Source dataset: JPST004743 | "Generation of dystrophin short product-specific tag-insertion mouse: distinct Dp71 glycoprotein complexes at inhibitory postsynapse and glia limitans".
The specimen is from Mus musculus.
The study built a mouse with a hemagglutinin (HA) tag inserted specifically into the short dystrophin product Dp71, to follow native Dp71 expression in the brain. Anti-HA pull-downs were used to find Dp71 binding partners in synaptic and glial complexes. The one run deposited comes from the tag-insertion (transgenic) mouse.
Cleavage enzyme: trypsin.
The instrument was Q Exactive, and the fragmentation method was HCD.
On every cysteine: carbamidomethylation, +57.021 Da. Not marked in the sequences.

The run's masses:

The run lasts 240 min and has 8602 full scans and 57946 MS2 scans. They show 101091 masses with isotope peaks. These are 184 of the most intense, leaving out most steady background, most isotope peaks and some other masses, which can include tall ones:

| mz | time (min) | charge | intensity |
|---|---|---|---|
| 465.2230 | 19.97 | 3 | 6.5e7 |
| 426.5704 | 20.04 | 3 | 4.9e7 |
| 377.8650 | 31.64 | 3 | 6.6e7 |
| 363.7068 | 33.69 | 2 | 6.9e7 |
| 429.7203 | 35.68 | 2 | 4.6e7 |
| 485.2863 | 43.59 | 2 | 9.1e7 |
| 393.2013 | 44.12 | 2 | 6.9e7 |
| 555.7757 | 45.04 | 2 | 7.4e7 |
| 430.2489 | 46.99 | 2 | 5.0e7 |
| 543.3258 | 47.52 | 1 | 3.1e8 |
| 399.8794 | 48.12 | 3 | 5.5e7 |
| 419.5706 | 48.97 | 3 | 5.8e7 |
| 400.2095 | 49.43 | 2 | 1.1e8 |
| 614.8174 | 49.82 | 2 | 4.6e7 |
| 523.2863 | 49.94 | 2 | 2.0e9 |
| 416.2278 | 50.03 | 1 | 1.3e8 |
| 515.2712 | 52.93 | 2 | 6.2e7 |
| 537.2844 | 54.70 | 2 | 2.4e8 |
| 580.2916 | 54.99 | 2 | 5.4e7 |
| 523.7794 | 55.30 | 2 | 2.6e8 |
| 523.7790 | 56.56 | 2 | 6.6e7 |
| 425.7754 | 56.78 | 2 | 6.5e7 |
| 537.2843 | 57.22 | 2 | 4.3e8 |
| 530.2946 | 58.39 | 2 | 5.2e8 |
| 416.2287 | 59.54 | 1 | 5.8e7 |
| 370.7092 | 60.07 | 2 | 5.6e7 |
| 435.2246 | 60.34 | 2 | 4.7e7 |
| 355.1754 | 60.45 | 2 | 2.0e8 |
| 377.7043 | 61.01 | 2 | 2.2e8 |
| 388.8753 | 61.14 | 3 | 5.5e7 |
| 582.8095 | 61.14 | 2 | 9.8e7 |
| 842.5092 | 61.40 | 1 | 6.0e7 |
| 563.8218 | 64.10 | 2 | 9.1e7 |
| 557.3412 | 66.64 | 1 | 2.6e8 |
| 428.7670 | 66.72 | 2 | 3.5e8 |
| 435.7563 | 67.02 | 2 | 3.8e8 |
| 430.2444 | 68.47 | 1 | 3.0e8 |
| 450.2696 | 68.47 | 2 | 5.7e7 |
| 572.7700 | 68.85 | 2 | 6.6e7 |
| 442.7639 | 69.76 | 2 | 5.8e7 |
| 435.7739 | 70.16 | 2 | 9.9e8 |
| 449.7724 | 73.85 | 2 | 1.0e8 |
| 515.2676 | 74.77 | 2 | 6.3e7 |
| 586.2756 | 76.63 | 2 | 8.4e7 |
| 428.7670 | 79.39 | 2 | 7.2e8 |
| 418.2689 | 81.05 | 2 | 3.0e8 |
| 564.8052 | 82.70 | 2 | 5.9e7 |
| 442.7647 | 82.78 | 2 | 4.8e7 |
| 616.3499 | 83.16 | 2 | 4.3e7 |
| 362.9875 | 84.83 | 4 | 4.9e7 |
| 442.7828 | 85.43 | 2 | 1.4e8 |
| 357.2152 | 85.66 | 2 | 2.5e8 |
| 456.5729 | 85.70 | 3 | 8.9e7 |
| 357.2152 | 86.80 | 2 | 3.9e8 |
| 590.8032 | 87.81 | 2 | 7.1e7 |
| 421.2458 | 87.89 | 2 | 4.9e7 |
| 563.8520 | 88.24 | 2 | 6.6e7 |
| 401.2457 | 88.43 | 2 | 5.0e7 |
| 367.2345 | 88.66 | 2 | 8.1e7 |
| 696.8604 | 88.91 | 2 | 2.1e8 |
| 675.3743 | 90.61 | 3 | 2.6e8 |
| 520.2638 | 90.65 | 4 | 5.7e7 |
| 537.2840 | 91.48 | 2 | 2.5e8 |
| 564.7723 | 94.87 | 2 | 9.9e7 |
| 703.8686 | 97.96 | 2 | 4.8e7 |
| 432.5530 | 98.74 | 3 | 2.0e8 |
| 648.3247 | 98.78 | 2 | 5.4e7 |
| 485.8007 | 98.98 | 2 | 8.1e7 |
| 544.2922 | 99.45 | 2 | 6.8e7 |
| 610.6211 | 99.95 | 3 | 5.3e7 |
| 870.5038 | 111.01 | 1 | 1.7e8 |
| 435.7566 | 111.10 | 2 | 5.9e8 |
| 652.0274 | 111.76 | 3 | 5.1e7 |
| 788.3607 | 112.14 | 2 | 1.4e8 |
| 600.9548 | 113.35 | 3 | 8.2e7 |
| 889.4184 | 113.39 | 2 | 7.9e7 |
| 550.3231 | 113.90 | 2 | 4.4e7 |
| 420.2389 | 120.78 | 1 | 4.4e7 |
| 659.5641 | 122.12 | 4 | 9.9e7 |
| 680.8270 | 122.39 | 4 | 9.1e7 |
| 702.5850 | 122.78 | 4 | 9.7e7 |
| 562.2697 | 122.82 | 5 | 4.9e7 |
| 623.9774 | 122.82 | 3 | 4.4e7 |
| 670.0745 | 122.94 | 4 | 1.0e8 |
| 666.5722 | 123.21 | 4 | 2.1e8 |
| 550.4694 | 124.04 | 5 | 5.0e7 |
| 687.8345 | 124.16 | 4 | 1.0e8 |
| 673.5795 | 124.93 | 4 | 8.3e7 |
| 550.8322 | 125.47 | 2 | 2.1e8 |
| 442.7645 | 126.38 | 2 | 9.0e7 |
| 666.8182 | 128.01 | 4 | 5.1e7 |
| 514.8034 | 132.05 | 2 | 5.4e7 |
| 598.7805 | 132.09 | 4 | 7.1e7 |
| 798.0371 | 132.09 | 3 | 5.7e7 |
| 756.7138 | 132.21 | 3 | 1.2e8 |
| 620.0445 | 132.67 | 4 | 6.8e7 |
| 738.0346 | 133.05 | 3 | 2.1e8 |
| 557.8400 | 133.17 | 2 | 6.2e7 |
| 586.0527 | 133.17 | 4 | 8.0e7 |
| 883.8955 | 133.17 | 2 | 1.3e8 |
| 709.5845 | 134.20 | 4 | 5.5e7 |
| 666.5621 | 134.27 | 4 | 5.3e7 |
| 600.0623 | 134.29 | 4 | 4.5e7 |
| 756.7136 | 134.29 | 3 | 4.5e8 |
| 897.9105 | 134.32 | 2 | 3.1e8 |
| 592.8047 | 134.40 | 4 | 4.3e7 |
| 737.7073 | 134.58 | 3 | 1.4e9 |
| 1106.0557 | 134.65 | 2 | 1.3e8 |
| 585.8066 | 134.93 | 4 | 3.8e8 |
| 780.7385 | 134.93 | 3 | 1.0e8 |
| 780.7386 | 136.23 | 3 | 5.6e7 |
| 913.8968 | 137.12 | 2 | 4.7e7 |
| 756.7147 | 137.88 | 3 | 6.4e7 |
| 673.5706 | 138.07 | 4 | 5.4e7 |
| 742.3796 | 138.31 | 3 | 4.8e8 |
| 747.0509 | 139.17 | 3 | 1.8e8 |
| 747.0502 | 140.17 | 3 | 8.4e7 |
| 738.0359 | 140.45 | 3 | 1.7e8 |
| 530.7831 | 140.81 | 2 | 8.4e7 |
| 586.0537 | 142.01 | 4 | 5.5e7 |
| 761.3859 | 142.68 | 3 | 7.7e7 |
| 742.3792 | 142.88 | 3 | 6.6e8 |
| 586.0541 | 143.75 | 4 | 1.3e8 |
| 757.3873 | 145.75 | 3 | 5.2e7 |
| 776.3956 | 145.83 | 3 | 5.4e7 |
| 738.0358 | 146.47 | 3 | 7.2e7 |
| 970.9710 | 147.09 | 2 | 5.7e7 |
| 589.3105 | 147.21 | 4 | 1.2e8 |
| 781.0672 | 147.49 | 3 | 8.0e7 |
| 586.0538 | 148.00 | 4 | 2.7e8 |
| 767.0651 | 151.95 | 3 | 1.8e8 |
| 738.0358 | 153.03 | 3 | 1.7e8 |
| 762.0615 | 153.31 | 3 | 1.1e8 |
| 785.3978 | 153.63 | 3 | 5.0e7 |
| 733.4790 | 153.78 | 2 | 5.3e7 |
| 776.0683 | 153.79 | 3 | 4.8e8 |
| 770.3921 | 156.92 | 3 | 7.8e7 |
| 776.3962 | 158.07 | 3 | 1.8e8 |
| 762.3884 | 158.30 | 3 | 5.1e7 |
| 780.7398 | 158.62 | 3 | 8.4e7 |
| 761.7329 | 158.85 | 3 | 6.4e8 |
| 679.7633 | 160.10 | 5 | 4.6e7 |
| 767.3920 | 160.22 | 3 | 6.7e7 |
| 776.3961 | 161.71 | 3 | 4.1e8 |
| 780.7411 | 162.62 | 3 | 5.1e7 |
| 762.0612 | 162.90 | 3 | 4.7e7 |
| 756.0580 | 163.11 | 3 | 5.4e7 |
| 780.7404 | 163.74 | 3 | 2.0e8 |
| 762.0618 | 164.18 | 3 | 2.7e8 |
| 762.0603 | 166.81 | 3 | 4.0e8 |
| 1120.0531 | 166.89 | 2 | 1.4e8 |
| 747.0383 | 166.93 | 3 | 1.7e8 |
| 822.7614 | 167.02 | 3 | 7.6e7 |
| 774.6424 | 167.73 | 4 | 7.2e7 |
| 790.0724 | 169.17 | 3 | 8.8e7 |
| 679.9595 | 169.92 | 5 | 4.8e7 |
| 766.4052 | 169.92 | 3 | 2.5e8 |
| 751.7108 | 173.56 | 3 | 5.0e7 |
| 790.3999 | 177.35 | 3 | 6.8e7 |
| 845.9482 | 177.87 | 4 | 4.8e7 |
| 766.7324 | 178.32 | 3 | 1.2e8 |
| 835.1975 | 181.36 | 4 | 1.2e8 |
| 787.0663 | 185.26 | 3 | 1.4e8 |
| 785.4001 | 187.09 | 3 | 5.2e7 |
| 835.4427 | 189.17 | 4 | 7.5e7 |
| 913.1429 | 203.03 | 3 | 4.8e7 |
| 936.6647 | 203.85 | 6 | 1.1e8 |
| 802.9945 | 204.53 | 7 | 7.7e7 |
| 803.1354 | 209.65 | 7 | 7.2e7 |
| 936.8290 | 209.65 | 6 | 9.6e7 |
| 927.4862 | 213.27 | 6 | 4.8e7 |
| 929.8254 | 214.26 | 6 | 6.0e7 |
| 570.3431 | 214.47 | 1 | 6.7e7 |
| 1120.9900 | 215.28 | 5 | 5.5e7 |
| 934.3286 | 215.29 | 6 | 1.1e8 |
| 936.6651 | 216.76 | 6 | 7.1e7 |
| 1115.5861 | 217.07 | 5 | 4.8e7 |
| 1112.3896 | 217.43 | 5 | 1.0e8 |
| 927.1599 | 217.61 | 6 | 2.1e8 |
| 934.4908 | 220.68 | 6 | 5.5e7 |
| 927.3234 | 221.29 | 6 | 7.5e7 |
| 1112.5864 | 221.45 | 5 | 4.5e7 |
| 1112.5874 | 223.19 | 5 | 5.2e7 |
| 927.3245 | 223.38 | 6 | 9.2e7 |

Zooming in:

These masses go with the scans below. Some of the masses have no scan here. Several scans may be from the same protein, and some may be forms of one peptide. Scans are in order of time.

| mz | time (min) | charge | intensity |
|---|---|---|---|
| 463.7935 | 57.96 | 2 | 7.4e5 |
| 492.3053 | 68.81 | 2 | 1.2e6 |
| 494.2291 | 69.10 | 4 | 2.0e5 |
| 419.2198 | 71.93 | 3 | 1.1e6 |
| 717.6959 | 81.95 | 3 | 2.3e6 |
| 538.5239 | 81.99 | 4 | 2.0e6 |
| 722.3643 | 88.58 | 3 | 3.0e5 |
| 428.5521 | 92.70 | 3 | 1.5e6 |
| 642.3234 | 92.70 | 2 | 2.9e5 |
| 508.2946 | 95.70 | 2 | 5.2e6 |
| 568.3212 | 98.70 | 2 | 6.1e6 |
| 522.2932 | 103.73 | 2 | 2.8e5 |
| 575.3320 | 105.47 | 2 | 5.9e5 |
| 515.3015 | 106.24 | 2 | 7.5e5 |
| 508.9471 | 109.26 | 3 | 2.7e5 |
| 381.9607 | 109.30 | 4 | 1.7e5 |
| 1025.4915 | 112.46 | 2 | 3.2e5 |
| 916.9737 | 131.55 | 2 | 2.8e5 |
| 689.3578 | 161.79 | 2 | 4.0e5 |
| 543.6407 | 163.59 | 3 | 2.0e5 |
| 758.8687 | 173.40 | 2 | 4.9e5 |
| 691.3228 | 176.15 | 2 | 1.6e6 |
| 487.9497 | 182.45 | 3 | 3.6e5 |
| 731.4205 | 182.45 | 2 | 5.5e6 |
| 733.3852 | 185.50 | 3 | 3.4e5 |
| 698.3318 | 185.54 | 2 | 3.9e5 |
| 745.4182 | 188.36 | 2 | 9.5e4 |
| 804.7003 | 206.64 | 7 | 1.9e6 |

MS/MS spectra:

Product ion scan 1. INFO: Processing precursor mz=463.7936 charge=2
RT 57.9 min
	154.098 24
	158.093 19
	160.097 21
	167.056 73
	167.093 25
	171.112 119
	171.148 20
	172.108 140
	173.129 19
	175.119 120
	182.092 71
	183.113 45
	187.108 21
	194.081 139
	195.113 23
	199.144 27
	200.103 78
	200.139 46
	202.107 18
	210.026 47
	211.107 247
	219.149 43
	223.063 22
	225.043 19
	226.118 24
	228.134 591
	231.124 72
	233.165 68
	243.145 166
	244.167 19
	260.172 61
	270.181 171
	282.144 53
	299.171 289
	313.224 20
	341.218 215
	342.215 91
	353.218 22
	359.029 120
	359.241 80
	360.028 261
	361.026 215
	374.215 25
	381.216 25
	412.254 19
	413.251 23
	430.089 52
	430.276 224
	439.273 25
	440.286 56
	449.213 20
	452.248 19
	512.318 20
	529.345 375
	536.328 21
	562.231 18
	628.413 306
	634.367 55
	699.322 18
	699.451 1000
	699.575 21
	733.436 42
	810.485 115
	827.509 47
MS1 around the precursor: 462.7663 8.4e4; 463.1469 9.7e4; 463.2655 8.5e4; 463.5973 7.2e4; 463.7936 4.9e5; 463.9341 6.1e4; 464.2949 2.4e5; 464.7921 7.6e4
Peptide: VQAVVAVAR[+14.0157], 55%
Source protein: Spectrin beta chain, non-erythrocytic 1 (Sptbn1, Q62261), if the peptide is right
Ion assignments:
699.451  y(7)
228.134  b(2)
529.345  y(5)
628.413  y(6)
299.171  b(3)
211.107  b(2)-NH3
430.276  y(4)
341.218  int AVVA
270.181  int AVV
243.145  y(2)-NH3
172.108  y(1)-NH3
171.112  int AV
810.485  y(8)-NH3
342.215  y(3)-NH3
359.241  y(3)
200.103  int QA
260.172  y(2)
282.144  b(3)-NH3
827.509  y(8)
200.139  a(2)
199.144  int VV
381.216  b(4)-NH3
413.251  y(4)-NH3
512.318  y(5)-NH3
171.148  int VV-CO

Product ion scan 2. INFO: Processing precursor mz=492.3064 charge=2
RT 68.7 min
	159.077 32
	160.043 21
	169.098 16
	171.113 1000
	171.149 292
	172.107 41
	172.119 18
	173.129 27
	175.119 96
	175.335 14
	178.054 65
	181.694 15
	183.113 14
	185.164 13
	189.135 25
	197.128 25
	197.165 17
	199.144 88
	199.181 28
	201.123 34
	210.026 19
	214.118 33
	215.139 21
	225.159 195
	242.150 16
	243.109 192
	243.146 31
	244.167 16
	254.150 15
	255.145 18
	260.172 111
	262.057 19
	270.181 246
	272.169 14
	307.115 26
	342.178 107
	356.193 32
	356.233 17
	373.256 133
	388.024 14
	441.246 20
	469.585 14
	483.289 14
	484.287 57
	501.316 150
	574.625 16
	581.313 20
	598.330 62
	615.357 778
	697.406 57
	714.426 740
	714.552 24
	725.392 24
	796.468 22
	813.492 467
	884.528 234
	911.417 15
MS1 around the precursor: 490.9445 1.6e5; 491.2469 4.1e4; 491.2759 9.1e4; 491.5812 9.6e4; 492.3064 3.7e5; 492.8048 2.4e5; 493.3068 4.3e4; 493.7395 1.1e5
Peptide: VAVVNQIAR[+14.0157], 90%
Source protein: Spectrin beta chain, non-erythrocytic 1 (Sptbn1, Q62261)
Ion assignments:
171.113  b(2)
615.357  y(5)
714.426  y(6)
813.492  y(7)
171.149  int VV-CO
270.181  b(3)
884.528  y(8)
243.109  int NQ
501.316  y(4)
373.256  y(3)
260.172  y(2)
342.178  int VNQ
199.144  int VV
598.330  y(5)-NH3
484.287  y(4)-NH3
697.406  y(6)-NH3
172.107  y(1)-NH3
214.118  int VN
356.193  int NQI
243.146  y(2)-NH3
189.135  y(1)
796.468  y(7)-NH3
441.246  int VVNQ
356.233  y(3)-NH3
242.150  int QI
483.289  b(5)

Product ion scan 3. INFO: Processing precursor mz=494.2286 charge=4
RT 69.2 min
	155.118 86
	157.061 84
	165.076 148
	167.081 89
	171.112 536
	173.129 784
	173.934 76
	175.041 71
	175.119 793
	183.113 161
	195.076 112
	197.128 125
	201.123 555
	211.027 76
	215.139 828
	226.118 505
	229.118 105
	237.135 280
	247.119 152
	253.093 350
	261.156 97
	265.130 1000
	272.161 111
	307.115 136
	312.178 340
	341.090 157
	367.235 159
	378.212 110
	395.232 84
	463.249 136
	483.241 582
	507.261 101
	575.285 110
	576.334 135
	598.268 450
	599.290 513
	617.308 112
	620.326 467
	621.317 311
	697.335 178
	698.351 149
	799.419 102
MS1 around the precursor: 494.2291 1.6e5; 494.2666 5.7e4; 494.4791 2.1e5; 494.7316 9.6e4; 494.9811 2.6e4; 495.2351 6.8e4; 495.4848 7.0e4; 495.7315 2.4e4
Peptide: [+27.9949]-VHLENM[+15.9949]GSHDIVDGNHR, 85%
Source protein: Spectrin beta chain, non-erythrocytic 1 (Sptbn1, Q62261) (or a close relative)
Ion assignments:
265.130  b(2)
175.119  y(1)
483.241  y(4)
598.268  y(5)
312.178  y(2)
237.135  a(2)
697.335  y(6)
247.119  b(2)-H2O
378.212  b(3)
507.261  b(4)

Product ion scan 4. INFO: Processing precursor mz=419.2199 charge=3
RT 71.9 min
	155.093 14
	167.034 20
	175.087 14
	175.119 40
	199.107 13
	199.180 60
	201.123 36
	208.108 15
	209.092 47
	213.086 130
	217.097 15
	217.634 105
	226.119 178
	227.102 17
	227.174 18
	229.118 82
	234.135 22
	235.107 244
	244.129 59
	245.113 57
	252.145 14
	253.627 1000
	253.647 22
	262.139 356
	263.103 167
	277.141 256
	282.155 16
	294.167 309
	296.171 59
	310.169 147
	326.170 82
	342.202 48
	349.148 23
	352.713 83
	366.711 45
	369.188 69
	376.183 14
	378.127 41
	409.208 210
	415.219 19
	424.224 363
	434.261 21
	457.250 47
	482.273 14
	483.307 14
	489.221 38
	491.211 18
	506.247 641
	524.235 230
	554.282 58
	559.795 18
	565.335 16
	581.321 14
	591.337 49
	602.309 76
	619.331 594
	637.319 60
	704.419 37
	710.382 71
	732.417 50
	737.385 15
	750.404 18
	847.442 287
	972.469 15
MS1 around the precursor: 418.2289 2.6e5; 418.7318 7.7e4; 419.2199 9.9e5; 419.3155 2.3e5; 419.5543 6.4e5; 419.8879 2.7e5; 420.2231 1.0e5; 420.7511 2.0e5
Peptide: HRPDLIDFDK, 99%
Source protein: Spectrin beta chain, non-erythrocytic 1 (Sptbn1, Q62261) (or a close relative)
Ion assignments:
253.627  b(4)^2
506.247  b(4)
619.331  b(5)
424.224  b(7)^2
262.139  y(2)
294.167  b(2)
847.442  b(7)
277.141  b(2)-NH3
235.107  int DF-CO
524.235  y(4)
409.208  y(3)
263.103  int DF
310.169  b(5)^2
213.086  int PD
326.170  int PDL
229.118  int DL
602.309  b(5)-NH3
369.188  int RPD
637.319  y(5)
199.180  int LI-CO
244.129  y(2)-H2O
554.282  int PDLID
245.113  y(2)-NH3
732.417  b(6)
591.337  a(5)
342.202  int DLI
366.711  b(6)^2
378.127  int DFD
489.221  b(4)-NH3
704.419  a(6)
201.123  int DL-CO
415.219  b(7)-H2O^2
750.404  y(6)
559.795  y(9)^2
491.211  int IDFD
227.174  int LI
482.273  int RPDL

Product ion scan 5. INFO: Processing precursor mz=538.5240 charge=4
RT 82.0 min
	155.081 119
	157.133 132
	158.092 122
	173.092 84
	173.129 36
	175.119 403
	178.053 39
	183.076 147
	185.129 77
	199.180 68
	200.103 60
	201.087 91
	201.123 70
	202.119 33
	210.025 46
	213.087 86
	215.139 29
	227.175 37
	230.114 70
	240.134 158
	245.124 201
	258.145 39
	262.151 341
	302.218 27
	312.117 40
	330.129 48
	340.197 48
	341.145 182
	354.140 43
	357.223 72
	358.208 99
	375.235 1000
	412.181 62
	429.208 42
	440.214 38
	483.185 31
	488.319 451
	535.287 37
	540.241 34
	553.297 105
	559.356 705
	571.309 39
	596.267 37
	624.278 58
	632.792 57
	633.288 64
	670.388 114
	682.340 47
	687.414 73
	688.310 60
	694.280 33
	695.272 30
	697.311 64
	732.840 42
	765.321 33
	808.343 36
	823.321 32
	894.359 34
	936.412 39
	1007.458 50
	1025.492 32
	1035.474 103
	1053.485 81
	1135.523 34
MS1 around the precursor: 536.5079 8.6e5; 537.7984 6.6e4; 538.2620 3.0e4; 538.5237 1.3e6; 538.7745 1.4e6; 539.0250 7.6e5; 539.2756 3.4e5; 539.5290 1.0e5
Peptide: EAEKLESEHPDQAQAILSR, 99%
Source protein: Spectrin beta chain, non-erythrocytic 1 (Sptbn1, Q62261)
Ion assignments:
375.235  y(3)
559.356  y(5)
488.319  y(4)
175.119  y(1)
262.151  y(2)
245.124  y(2)-NH3
341.145  int PDQ
240.134  int EK-H2O
183.076  b(2)-H2O
157.133  int AI-CO
158.092  y(1)-NH3
670.388  y(6)-NH3
553.297  b(5)-H2O
1035.474  b(9)-H2O
358.208  y(3)-NH3
201.087  b(2)
213.087  int PD
173.092  a(2)
1053.485  b(9)
185.129  int AI
687.414  y(6)
357.223  y(3)-H2O
201.123  int LS
199.180  int IL-CO
633.288  b(11)^2
697.311  b(12)^2
412.181  int PDQA
200.103  int QA
688.310  b(12)-H2O^2
624.278  b(11)-H2O^2
330.129  b(3)
682.340  b(6)-H2O
354.140  int SEH
732.840  b(13)^2
312.117  b(3)-H2O
258.145  int EK
571.309  b(5)
440.214  b(4)-H2O
227.175  int IL
173.129  int LS-CO
540.241  int PDQAQ
1025.492  a(9)
483.185  int ESEH

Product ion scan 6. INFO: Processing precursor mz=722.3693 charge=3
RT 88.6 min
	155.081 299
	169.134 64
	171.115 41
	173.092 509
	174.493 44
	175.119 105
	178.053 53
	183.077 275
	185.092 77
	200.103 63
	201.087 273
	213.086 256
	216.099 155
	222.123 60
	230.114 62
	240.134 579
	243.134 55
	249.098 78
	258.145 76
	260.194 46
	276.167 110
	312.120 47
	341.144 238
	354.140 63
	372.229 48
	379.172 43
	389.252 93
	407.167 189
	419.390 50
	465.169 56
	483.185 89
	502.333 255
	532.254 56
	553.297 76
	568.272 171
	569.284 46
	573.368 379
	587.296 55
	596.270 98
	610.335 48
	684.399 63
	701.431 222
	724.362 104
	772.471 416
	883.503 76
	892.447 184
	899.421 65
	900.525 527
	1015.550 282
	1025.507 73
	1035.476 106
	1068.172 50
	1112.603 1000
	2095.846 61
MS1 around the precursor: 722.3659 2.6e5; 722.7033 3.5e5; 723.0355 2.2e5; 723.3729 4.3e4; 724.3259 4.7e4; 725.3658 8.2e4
Against scan 5, the neutral mass is about 14.02 Da heavier. Recurring here: that scan's b(2). Shifted by that mass: scan 5's y(2) to 276.167, y(3) to 389.252, y(4) to 502.333, y(5) to 573.368, y(6) to 701.431.
Peptide: EAEKLESEHPDQAQAILSR[+14.0157], 70%
Source protein: Spectrin beta chain, non-erythrocytic 1 (Sptbn1, Q62261), if the peptide is right
Ion assignments:
1112.603  y(10)
240.134  int EK-H2O
900.525  y(8)
173.092  a(2)
772.471  y(7)
573.368  y(5)
1015.550  y(9)
183.077  b(2)-H2O
201.087  b(2)
213.086  int PD
502.333  y(4)
341.144  int PDQ
701.431  y(6)
276.167  y(2)
1035.476  b(9)-H2O
724.362  y(13)-H2O^2
389.252  y(3)
483.185  int ESEH
185.092  int PD-CO
258.145  int EK
553.297  b(5)-H2O
883.503  y(8)-NH3
684.399  y(6)-NH3
354.140  int SEH
200.103  int QA
243.134  int LE
372.229  y(3)-NH3
312.120  b(3)-H2O

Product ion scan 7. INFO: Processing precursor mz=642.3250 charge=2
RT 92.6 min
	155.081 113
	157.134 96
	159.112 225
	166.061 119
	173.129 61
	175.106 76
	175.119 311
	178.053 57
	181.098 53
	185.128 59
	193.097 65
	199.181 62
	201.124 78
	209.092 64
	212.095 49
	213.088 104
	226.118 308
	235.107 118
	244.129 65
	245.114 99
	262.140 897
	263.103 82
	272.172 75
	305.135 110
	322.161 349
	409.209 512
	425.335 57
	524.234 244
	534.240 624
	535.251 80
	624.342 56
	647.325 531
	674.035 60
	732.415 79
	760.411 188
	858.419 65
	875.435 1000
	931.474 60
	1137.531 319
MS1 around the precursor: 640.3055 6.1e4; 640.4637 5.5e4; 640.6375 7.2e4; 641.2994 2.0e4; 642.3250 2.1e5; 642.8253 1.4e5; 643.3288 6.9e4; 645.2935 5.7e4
Compared with scan 4, this peptide measures about 28.00 Da heavier. The peaks in common include scan 4's y(2), y(3) and y(4). Moved by the same mass: scan 4's b(2) to 322.161, b(4) to 534.240, b(5) to 647.325, b(6) to 760.411, b(7) to 875.435.
Peptide: [+27.9949]-HRPDLIDFDK, 90%
Source protein: Spectrin beta chain, non-erythrocytic 1 (Sptbn1, Q62261) (or a close relative)
Ion assignments:
875.435  b(7)
262.140  y(2)
534.240  b(4)
647.325  b(5)
409.209  y(3)
322.161  b(2)
1137.531  b(9)
524.234  y(4)
760.411  b(6)
166.061  b(1)
235.107  int DF-CO
305.135  b(2)-NH3
213.088  int PD
245.114  y(2)-NH3
263.103  int DF
732.415  a(6)
244.129  y(2)-H2O

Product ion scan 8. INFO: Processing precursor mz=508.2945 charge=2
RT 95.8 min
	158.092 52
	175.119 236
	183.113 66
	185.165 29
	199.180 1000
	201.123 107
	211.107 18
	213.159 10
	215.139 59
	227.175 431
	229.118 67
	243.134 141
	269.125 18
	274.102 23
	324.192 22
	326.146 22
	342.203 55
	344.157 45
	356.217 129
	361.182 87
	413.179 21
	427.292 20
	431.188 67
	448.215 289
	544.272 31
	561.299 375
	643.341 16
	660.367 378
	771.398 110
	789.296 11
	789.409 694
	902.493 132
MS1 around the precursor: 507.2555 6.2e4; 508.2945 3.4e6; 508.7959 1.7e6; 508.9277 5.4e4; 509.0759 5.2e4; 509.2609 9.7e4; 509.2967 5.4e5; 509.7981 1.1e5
Peptide: LLEVLSGER, 95%
Source protein: Spectrin beta chain, non-erythrocytic 1 (Sptbn1, Q62261) (or a close relative)
Ion assignments:
199.180  a(2)
789.409  y(7)
227.175  b(2)
660.367  y(6)
561.299  y(5)
448.215  y(4)
175.119  y(1)
243.134  int LE
902.493  y(8)
356.217  b(3)
771.398  y(7)-H2O
201.123  int LS
361.182  y(3)
431.188  y(4)-NH3
229.118  int EV
183.113  int LS-H2O
215.139  int LE-CO
342.203  int LEV
158.092  y(1)-NH3
344.157  y(3)-NH3
544.272  y(5)-NH3
185.165  int VL-CO
274.102  int SGE
324.192  int LEV-H2O
211.107  int EV-H2O
643.341  y(6)-NH3
213.159  int VL

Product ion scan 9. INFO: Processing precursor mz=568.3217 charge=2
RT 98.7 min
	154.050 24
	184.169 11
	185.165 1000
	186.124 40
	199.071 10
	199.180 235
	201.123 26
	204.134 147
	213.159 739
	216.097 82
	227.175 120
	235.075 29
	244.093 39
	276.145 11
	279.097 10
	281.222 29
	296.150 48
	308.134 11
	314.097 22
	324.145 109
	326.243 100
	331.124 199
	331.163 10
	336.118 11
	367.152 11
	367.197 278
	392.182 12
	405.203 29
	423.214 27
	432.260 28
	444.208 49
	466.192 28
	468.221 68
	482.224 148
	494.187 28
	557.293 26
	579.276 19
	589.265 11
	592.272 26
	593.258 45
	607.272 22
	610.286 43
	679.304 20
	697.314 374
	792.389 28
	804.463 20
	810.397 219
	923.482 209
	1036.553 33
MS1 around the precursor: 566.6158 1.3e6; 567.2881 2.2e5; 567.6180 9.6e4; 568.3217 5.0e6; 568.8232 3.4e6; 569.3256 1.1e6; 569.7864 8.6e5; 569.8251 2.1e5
Peptide: VLLLSQDYGK, 99%
Source protein: Spectrin beta chain, non-erythrocytic 1 (Sptbn1, Q62261)
Ion assignments:
185.165  a(2)
213.159  b(2)
697.314  y(6)
367.197  y(3)
199.180  int LL-CO
810.397  y(7)
923.482  y(8)
331.124  int SQD
482.224  y(4)
204.134  y(2)
227.175  int LL
326.243  b(3)
216.097  int SQ
444.208  int LSQD
593.258  y(5)-NH3
610.286  y(5)
186.124  y(2)-H2O
244.093  int QD
494.187  int SQDY
792.389  y(7)-H2O
201.123  int LS
592.272  y(5)-H2O
679.304  y(6)-H2O
336.118  int DYG
279.097  int DY

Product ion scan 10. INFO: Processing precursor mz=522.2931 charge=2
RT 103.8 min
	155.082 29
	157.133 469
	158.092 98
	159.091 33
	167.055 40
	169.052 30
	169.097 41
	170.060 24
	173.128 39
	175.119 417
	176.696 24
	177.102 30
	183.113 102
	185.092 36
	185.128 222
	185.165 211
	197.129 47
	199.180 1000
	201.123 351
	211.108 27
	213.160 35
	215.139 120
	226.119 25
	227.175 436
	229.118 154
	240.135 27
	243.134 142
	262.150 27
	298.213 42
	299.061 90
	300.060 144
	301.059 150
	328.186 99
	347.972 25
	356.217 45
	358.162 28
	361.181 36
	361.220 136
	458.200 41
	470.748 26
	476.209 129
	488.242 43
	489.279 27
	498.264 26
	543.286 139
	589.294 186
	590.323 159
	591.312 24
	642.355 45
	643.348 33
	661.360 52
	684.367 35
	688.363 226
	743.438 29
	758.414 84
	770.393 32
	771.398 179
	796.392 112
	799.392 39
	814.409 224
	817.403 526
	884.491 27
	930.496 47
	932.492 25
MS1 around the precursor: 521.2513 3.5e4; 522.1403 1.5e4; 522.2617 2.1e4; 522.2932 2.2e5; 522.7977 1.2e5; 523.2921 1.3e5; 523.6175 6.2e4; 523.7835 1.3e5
Compared with scan 8, the neutral mass is about 28.00 Da heavier. Recurring here: scan 8's b(2), b(3), y(1) and y(3). Shifted by that mass: scan 8's y(4) to 476.209, y(5) to 589.294, y(6) to 688.363, y(7) to 817.403, y(8) to 930.496.
Peptide: LLEVLS[+27.9949]GER, 90%
Source protein: Spectrin beta chain, non-erythrocytic 1 (Sptbn1, Q62261) (or a close relative)
Ion assignments:
199.180  a(2)
817.403  y(7)
227.175  b(2)
175.119  y(1)
201.123  int EV-CO
688.363  y(6)
185.165  int VL-CO
589.294  y(5)
229.118  int EV
243.134  int LE
476.209  y(4)
215.139  int LE-CO
328.186  int VLS[+27.9949]
158.092  y(1)-NH3
930.496  y(8)
356.217  b(3)
458.200  y(4)-H2O
799.392  y(7)-H2O
361.181  y(3)
213.160  int VL
211.108  int EV-H2O

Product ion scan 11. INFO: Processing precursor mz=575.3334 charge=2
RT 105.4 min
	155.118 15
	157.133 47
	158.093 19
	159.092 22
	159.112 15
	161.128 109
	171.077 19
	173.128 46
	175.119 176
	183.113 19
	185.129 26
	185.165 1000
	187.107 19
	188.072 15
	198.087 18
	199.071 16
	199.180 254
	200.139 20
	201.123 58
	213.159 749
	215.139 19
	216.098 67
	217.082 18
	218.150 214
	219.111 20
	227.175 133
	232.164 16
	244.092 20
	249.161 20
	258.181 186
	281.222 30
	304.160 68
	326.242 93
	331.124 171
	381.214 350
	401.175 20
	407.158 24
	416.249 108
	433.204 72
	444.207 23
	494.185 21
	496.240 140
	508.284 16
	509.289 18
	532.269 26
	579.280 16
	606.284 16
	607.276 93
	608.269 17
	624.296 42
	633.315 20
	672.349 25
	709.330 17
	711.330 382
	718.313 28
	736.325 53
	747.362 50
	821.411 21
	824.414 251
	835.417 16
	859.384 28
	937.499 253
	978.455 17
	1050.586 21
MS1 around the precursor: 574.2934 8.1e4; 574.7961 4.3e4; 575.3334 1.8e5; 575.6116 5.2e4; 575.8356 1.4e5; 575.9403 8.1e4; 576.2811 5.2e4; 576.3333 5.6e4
Peptide: unknown

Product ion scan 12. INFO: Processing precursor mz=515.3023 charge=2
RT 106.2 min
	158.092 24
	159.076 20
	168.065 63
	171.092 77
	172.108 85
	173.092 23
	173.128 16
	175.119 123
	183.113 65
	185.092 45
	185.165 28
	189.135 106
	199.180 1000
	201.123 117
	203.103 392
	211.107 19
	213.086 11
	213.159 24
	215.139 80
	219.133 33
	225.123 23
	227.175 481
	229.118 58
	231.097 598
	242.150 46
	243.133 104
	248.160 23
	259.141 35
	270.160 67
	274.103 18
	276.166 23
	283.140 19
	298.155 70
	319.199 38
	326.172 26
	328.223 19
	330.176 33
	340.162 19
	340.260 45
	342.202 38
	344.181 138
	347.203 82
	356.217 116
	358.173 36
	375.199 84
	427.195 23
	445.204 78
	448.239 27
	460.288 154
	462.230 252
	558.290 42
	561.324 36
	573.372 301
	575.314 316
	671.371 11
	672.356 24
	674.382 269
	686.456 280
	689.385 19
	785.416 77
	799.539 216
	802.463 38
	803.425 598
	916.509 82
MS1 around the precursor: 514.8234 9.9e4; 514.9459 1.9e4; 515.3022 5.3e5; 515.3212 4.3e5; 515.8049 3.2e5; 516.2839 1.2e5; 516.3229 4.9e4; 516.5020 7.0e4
Compared with scan 8, this peptide measures about 14.02 Da heavier. The peaks in common include scan 8's b(2), b(3) and y(1). Shifted by that mass: that scan's y(3) to 375.199, y(4) to 462.230, y(5) to 575.314, y(6) to 674.382, y(7) to 803.425.
Peptide: LLEVLSGE[+14.0157]R, 70%; or LLEVLSGER[+14.0157], 20%
The peaks do not settle the modification site.
Source protein: Spectrin beta chain, non-erythrocytic 1 (Sptbn1, Q62261) (or a close relative)
Ion assignments, taking the likeliest candidate:
199.180  a(2)
803.425  y(7)
227.175  b(2)
575.314  y(5)
674.382  y(6)
462.230  y(4)
175.119  y(1)
201.123  int LS
356.217  b(3)
243.133  int LE
375.199  y(3)
916.509  y(8)
215.139  int LE-CO
445.204  y(4)-NH3
785.416  y(7)-H2O
183.113  int LS-H2O
229.118  int EV
558.290  y(5)-NH3
342.202  int LEV
358.173  y(3)-NH3
185.165  int VL-CO
158.092  y(1)-NH3
213.159  int VL
225.123  int LE-H2O
211.107  int EV-H2O
328.223  a(3)
173.128  int LS-CO

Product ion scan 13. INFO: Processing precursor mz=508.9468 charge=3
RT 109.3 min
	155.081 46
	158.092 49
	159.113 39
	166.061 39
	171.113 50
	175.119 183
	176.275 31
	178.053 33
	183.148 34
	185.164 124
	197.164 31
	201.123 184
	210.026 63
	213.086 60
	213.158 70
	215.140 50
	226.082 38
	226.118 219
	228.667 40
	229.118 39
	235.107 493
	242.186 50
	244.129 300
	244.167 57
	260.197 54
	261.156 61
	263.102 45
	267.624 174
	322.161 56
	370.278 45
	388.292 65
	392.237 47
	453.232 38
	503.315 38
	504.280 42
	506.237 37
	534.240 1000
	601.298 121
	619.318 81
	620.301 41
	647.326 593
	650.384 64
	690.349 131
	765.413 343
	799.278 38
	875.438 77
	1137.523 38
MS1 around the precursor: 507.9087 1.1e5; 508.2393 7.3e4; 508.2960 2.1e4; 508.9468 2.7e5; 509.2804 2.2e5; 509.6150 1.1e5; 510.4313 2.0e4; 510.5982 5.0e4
Against scan 7, this peptide measures about 241.18 Da heavier. The peaks in common include scan 7's b(1), b(2), b(4), b(5), b(7) and b(9). Shifted by that mass: scan 7's y(2) to 503.315 (y(4) here), y(3) to 650.384 (y(5) here), y(4) to 765.413 (y(6) here).
Peptide: [+27.9949]-HRPDLIDFDKLK, 85%
Source protein: Spectrin beta chain, non-erythrocytic 1 (Sptbn1, Q62261) (or a close relative)
Ion assignments:
534.240  b(4)
647.326  b(5)
235.107  int DF-CO
765.413  y(6)
244.129  int DK
201.123  int DL-CO
267.624  b(4)^2
875.438  b(7)
388.292  y(3)
650.384  y(5)
213.086  int PD
322.161  b(2)
260.197  y(2)
242.186  y(2)-H2O
370.278  y(3)-H2O
263.102  int DF
504.280  int FDKL
166.061  b(1)
229.118  int DL
1137.523  b(9)
503.315  y(4)

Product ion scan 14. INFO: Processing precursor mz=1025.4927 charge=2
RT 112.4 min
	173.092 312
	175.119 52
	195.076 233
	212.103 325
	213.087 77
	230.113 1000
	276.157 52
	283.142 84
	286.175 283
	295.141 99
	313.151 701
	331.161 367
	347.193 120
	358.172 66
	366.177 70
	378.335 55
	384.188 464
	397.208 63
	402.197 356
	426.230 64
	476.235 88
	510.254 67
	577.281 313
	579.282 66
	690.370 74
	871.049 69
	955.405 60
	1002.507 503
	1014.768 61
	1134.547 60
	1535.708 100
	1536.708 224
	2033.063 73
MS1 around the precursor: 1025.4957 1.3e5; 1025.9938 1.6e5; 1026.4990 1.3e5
Peptide: TQTAIASEDMPNTLTEAEK, 99%
Source protein: Spectrin beta chain, non-erythrocytic 1 (Sptbn1, Q62261)
Ion assignments:
230.113  b(2)
313.151  b(3)-H2O
1002.507  y(9)
384.188  b(4)-H2O
331.161  b(3)
402.197  b(4)
212.103  b(2)-H2O
577.281  y(5)
173.092  int TA
286.175  int TAI
347.193  y(3)
1535.708  y(14)
476.235  y(4)
213.087  b(2)-NH3
690.370  y(6)
276.157  y(2)

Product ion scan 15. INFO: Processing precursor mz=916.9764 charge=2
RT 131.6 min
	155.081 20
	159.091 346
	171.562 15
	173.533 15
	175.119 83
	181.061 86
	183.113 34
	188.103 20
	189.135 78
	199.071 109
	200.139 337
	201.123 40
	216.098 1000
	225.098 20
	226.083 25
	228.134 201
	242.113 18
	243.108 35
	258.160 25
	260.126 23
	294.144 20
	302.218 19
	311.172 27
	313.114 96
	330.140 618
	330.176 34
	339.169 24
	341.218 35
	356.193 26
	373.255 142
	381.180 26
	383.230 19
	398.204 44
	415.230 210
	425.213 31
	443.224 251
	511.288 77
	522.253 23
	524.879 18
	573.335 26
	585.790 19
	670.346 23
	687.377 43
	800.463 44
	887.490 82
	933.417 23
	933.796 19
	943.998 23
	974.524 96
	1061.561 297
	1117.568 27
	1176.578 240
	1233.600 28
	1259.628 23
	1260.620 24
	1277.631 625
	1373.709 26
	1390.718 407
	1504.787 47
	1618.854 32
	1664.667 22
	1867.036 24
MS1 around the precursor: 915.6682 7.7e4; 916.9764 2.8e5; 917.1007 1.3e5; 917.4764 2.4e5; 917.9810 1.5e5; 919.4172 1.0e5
Peptide: SQNIITDSSSLNAEAIR[+14.0157], 90%
Source protein: Spectrin beta chain, non-erythrocytic 1 (Sptbn1, Q62261)
Ion assignments:
216.098  b(2)
1277.631  y(12)
330.140  b(3)
1390.718  y(13)
200.139  int NI-CO
1061.561  y(10)
443.224  b(4)
1176.578  y(11)
415.230  a(4)
228.134  int NI
373.255  y(3)
199.071  b(2)-NH3
313.114  b(3)-NH3
974.524  y(9)
887.490  y(8)
189.135  y(1)
800.463  y(7)
687.377  y(6)
201.123  int SL
341.218  int NII
243.108  int QN
183.113  int SL-H2O
425.213  b(4)-H2O
573.335  y(5)
356.193  int QNI
670.346  y(6)-NH3
1259.628  y(12)-H2O
188.103  a(2)
302.218  y(2)

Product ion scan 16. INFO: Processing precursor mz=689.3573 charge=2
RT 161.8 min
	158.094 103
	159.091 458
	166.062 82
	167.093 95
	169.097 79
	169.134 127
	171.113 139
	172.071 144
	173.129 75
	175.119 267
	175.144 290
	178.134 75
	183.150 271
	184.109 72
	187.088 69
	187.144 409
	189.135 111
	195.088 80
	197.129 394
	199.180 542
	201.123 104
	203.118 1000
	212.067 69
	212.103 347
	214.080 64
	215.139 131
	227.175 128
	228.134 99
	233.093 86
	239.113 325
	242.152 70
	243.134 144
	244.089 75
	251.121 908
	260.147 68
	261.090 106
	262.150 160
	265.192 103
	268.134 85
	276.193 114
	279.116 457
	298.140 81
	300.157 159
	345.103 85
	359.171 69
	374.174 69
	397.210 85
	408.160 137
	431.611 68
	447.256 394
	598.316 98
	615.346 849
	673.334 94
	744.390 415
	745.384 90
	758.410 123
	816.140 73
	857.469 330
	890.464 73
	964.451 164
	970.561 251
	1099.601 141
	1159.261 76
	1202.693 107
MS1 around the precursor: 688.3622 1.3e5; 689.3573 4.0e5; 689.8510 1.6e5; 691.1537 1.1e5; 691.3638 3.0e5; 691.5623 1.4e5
Peptide: FMELLEPLSE[+14.0157]R, 80%
Source protein: Spectrin beta chain, non-erythrocytic 1 (Sptbn1, Q62261), if the peptide is right
Ion assignments:
251.121  a(2)
615.346  y(5)
279.116  b(2)
744.390  y(6)
857.469  y(7)
175.119  y(1)
970.561  y(8)
1099.601  y(9)
408.160  b(3)
158.094  y(1)-NH3
598.316  y(5)-NH3
374.174  int MEL

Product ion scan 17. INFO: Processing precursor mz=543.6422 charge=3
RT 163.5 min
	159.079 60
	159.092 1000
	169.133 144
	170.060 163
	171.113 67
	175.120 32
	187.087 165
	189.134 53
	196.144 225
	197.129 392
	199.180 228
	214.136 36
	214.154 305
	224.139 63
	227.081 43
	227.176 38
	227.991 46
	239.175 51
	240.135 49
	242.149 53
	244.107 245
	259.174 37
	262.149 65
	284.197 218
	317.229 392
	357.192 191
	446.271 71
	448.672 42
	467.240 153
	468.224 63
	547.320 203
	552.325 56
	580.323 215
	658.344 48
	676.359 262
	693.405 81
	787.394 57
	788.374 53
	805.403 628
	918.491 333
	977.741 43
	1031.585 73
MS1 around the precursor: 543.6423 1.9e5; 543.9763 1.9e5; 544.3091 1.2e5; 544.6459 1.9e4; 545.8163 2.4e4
Peptide: QLWGLLIEETEKR[+14.0157], 80%; or QLWGLLIEETEK[+14.0157]R, 10%
The peaks do not settle the modification site.
Source protein: Spectrin beta chain, non-erythrocytic 1 (Sptbn1, Q62261)
Ion assignments, taking the likeliest candidate:
159.092  imm W
805.403  y(6)
317.229  y(2)
918.491  y(7)
214.154  a(2)
676.359  y(5)
244.107  int WG
199.180  int LL-CO
284.197  int GLL
580.323  b(5)-H2O
547.320  y(4)
357.192  int LWG
467.240  b(4)-H2O
693.405  b(6)-H2O
446.271  y(3)
171.113  int GL
224.139  b(2)-H2O
468.224  b(4)-NH3
787.394  y(6)-H2O
788.374  y(6)-NH3
189.134  y(1)
242.149  b(2)
658.344  y(5)-H2O
227.176  int LL

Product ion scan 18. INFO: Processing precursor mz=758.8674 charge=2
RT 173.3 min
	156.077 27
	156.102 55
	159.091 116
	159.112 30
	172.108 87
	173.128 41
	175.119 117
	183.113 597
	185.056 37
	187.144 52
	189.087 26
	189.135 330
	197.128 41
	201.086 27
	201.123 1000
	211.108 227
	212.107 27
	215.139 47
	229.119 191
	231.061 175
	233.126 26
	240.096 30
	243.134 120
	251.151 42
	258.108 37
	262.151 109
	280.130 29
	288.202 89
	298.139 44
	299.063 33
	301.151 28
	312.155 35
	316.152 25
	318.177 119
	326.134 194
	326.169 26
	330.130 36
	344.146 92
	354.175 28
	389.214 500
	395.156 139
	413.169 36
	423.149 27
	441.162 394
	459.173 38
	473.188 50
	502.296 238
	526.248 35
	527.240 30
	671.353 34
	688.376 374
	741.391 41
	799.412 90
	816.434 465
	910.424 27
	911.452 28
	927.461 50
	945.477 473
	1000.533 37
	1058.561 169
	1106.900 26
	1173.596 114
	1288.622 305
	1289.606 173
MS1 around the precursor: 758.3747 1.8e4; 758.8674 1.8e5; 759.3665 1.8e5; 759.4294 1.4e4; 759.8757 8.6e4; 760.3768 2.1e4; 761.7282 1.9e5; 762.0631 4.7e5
Peptide: EVDDLEQWIAER[+14.0157], 80%; or EVDDLEQWIAE[+14.0157]R, 10%
The peaks do not settle the modification site.
Source protein: Spectrin beta chain, non-erythrocytic 1 (Sptbn1, Q62261)
Ion assignments, taking the likeliest candidate:
201.123  a(2)
389.214  y(3)
945.477  y(7)
816.434  y(6)
441.162  b(4)-H2O
688.376  y(5)
189.135  y(1)
1288.622  y(10)
502.296  y(4)
211.108  b(2)-H2O
326.134  b(3)-H2O
229.119  b(2)
231.061  int DD
1058.561  y(8)
243.134  int LE
318.177  y(2)
159.091  imm W
1173.596  y(9)
344.146  b(3)
799.412  y(6)-NH3
172.108  y(1)-NH3
473.188  int DDLE
927.461  y(7)-H2O
215.139  int LE-CO
459.173  b(4)
258.108  int EQ
330.130  int VDD
671.353  y(5)-NH3
240.096  int EQ-H2O
301.151  y(2)-NH3
201.086  int AE
316.152  a(3)

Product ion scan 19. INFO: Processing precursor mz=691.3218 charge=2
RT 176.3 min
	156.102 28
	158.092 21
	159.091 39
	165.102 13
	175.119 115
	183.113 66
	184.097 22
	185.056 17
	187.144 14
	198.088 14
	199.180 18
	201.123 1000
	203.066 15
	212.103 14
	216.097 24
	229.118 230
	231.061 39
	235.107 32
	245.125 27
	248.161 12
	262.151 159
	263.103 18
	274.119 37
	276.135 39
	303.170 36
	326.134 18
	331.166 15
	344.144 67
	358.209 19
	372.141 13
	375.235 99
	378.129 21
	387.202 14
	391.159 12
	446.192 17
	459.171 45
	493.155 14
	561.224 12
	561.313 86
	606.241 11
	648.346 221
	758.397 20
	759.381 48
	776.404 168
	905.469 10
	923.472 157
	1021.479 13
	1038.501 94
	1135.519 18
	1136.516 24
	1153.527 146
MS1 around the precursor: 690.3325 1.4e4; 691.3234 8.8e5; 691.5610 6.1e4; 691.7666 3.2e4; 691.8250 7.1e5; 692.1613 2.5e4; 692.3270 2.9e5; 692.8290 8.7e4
Peptide: DLDDFQSWLSR, 99%
Source protein: Spectrin beta chain, non-erythrocytic 1 (Sptbn1, Q62261)
Ion assignments:
201.123  a(2)
229.118  b(2)
648.346  y(5)
776.404  y(6)
262.151  y(2)
923.472  y(7)
1153.527  y(9)
175.119  y(1)
375.235  y(3)
1038.501  y(8)
561.313  y(4)
344.144  b(3)
759.381  y(6)-NH3
459.171  b(4)
231.061  int DD
276.135  int FQ
159.091  imm W
274.119  int SW
235.107  int DF-CO
245.125  y(2)-NH3
216.097  int QS
1136.516  y(9)-H2O+i
378.129  int DDF
158.092  y(1)-NH3
758.397  y(6)-H2O
358.209  y(3)-NH3
326.134  b(3)-H2O
263.103  int DF
1135.519  y(9)-H2O
203.066  int DD-CO
198.088  int QS-H2O
387.202  int SWL
1021.479  y(8)-NH3
391.159  int DFQ
606.241  b(5)
905.469  y(7)-H2O

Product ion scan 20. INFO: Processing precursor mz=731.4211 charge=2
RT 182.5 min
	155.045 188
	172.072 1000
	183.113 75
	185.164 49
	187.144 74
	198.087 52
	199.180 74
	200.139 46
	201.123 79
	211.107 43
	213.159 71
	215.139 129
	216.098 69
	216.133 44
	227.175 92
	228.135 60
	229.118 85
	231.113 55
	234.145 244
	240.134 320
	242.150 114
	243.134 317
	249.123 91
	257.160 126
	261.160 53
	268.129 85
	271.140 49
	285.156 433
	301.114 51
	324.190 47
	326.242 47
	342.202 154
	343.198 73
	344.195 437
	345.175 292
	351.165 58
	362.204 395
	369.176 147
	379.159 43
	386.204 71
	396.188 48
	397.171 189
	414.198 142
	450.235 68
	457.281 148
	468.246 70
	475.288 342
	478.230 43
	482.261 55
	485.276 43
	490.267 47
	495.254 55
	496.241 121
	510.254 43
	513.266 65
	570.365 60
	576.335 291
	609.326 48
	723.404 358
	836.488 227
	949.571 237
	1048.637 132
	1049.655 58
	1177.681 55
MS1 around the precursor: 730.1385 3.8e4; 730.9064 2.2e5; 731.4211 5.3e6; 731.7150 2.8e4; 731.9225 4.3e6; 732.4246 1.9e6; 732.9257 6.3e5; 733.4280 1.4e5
Peptide: GNLEVLLFTIQSK, 99%
Source protein: Spectrin beta chain, non-erythrocytic 1 (Sptbn1, Q62261)
Ion assignments:
172.072  b(2)
344.195  y(3)-H2O
285.156  b(3)
362.204  y(3)
723.404  y(6)
475.288  y(4)
243.134  int LE
345.175  y(3)-NH3
576.335  y(5)
234.145  y(2)
949.571  y(8)
836.488  y(7)
397.171  b(4)-NH3
155.045  b(2)-NH3
342.202  int LEV
457.281  y(4)-H2O
414.198  b(4)
1048.637  y(9)
215.139  int TI
257.160  a(3)
496.241  b(5)-NH3
242.150  int IQ
227.175  int LL
249.123  int FT
268.129  b(3)-NH3
229.118  int EV
201.123  int EV-CO
199.180  int LL-CO
187.144  int TI-CO
343.198  int TIQ
386.204  a(4)
213.159  int VL
216.098  int QS
513.266  b(5)
228.135  int NL
1177.681  y(10)
495.254  b(5)-H2O
231.113  int FT-H2O
261.160  int LF
198.087  int QS-H2O
185.164  int VL-CO
609.326  b(6)-NH3
396.188  b(4)-H2O
326.242  int VLL
324.190  int LEV-H2O
490.267  int FTIQ
200.139  int NL-CO
216.133  y(2)-H2O
211.107  int EV-H2O

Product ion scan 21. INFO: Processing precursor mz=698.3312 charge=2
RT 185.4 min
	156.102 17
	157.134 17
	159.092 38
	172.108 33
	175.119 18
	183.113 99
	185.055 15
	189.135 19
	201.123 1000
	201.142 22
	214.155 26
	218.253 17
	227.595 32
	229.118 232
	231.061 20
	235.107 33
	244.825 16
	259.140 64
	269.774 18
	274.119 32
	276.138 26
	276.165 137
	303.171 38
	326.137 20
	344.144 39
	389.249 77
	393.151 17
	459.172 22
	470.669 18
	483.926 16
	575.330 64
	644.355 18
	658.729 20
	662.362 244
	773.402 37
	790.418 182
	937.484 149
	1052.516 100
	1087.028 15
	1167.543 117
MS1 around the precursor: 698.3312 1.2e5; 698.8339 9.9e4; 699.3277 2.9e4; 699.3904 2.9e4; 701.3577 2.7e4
Compared with scan 19, this peptide measures about 14.02 Da heavier. Shared peaks include that scan's b(2), b(3) and b(4). Moved by the same mass: scan 19's y(1) to 189.135, y(2) to 276.165, y(3) to 389.249, y(4) to 575.330, y(5) to 662.362.
Peptide: DLDDFQSWLSR[+14.0157], 90%
Source protein: Spectrin beta chain, non-erythrocytic 1 (Sptbn1, Q62261)
Ion assignments:
201.123  a(2)
662.362  y(5)
229.118  b(2)
790.418  y(6)
937.484  y(7)
276.165  y(2)
1167.543  y(9)
1052.516  y(8)
389.249  y(3)
575.330  y(4)
259.140  y(2)-NH3
344.144  b(3)
159.092  imm W
773.402  y(6)-NH3
172.108  y(1)-NH3
274.119  int SW
459.172  b(4)
326.137  b(3)-H2O
231.061  int DD
189.135  y(1)
644.355  y(5)-H2O

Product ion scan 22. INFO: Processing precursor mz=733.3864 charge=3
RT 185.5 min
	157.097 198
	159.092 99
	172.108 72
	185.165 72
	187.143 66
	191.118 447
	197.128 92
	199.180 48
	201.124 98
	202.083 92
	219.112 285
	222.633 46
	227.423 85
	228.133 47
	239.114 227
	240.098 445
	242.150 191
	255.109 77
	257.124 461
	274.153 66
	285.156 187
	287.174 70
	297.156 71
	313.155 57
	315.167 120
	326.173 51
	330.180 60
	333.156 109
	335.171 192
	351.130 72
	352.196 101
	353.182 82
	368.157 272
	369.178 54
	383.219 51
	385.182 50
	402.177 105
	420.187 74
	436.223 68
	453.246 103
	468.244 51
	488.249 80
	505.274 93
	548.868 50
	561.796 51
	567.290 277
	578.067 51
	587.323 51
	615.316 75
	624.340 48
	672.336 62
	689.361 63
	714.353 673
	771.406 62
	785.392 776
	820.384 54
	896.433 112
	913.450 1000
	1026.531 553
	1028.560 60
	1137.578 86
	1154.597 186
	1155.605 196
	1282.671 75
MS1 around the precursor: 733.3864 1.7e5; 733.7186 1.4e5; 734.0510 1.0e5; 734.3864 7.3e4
Peptide: FANSLVGVQQQLQAFNTYR[+14.0157], 90%
Source protein: Spectrin beta chain, non-erythrocytic 1 (Sptbn1, Q62261)
Ion assignments:
913.450  y(7)
785.392  y(6)
714.353  y(5)
1026.531  y(8)
257.124  int QQ
191.118  a(2)
219.112  b(2)
567.290  y(4)
157.097  int VG
1155.605  y(9)+i
335.171  y(2)-NH3
242.150  int QL
285.156  int GVQ
1154.597  y(9)
315.167  int NSL
896.433  y(7)-NH3
333.156  b(3)
402.177  b(4)-H2O
453.246  y(3)
352.196  y(2)
201.124  int SL
202.083  int NS
1137.578  y(9)-NH3
615.316  b(6)-NH3
420.187  b(4)
172.108  y(1)-NH3
297.156  int NSL-H2O
436.223  y(3)-NH3
689.361  b(7)
771.406  b(8)-NH3
672.336  b(7)-NH3
385.182  int QQQ
228.133  int VQ

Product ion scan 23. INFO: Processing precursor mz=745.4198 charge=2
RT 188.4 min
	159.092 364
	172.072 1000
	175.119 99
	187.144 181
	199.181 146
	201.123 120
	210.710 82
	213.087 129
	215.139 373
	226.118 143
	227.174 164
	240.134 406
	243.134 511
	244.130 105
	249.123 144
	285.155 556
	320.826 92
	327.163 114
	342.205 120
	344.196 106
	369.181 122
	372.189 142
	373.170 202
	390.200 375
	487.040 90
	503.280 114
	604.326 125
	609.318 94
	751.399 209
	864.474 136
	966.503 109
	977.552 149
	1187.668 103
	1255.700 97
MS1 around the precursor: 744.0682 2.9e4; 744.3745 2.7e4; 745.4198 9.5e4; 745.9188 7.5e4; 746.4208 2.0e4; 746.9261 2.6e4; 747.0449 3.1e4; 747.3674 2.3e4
Against scan 20, the neutral mass is about 28.00 Da heavier. Recurring here: scan 20's b(2) and b(3). Moved by the same mass: that scan's y(3) to 390.200, y(4) to 503.280, y(5) to 604.326, y(6) to 751.399, y(7) to 864.474.
Peptide: GNLEVLLFTIQS[+27.9949]K, 90%
Source protein: Spectrin beta chain, non-erythrocytic 1 (Sptbn1, Q62261)
Ion assignments:
172.072  b(2)
285.155  b(3)
243.134  int LE
390.200  y(3)
215.139  int TI
751.399  y(6)
373.170  y(3)-NH3
187.144  int TI-CO
227.174  int LL
977.552  y(8)
199.181  int LL-CO
249.123  int FT
372.189  y(3)-H2O
864.474  y(7)
604.326  y(5)
503.280  y(4)
244.130  y(2)-H2O
1187.668  y(10)-H2O
609.318  b(6)-NH3

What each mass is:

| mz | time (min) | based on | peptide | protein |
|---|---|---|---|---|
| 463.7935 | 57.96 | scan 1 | VQAVVAVAR[+14.0157] (uncertain) | Sptbn1, if the peptide is right |
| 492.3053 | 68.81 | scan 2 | VAVVNQIAR[+14.0157] | Sptbn1 |
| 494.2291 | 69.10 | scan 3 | [+27.9949]-VHLENM[+15.9949]GSHDIVDGNHR | Sptbn1 (or a close relative) |
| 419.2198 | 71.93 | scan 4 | HRPDLIDFDK | Sptbn1 (or a close relative) |
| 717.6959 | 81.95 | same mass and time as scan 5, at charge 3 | EAEKLESEHPDQAQAILSR | Sptbn1 |
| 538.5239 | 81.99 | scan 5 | EAEKLESEHPDQAQAILSR | Sptbn1 |
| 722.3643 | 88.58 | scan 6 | EAEKLESEHPDQAQAILSR[+14.0157] (uncertain) | Sptbn1, if the peptide is right |
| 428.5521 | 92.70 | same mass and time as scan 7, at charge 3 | [+27.9949]-HRPDLIDFDK | Sptbn1 (or a close relative) |
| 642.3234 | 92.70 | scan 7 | [+27.9949]-HRPDLIDFDK | Sptbn1 (or a close relative) |
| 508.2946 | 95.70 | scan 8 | LLEVLSGER | Sptbn1 (or a close relative) |
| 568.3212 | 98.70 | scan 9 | VLLLSQDYGK | Sptbn1 |
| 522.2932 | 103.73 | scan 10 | LLEVLS[+27.9949]GER | Sptbn1 (or a close relative) |
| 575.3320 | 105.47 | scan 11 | unknown | - |
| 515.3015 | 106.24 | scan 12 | LLEVLSGE[+14.0157]R (site uncertain) | Sptbn1 (or a close relative) |
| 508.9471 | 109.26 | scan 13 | [+27.9949]-HRPDLIDFDKLK | Sptbn1 (or a close relative) |
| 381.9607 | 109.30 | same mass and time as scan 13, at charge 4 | [+27.9949]-HRPDLIDFDKLK | Sptbn1 (or a close relative) |
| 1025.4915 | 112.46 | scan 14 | TQTAIASEDMPNTLTEAEK | Sptbn1 |
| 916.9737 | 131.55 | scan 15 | SQNIITDSSSLNAEAIR[+14.0157] | Sptbn1 |
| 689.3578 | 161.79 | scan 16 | FMELLEPLSE[+14.0157]R (uncertain) | Sptbn1, if the peptide is right |
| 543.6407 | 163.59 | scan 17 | QLWGLLIEETEKR[+14.0157] (site uncertain) | Sptbn1 |
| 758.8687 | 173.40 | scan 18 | EVDDLEQWIAER[+14.0157] (site uncertain) | Sptbn1 |
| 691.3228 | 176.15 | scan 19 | DLDDFQSWLSR | Sptbn1 |
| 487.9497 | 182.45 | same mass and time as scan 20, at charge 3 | GNLEVLLFTIQSK | Sptbn1 |
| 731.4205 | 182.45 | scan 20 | GNLEVLLFTIQSK | Sptbn1 |
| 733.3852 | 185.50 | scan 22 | FANSLVGVQQQLQAFNTYR[+14.0157] | Sptbn1 |
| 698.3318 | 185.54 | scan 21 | DLDDFQSWLSR[+14.0157] | Sptbn1 |
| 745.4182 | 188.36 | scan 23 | GNLEVLLFTIQS[+27.9949]K | Sptbn1 |
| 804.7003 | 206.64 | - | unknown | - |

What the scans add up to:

- Scans 2, 3, 4, 5, 7, 8, 9, 10, 12, 13, 14, 15, 17, 18, 19, 20, 21, 22 and 23: 14 peptides of Spectrin beta chain, non-erythrocytic 1 (Sptbn1, Q62261). These scans cover residues 91-99, 128-144, 215-226, 330-348, 360-372, 549-558, 905-913, 1018-1036, 1070-1099, 1548-1564, 1572-1584 and 1706-1717 of its 2363 residues. 4 of the peptides could also come from a close relative. Scans 1, 6 and 16 may belong here too.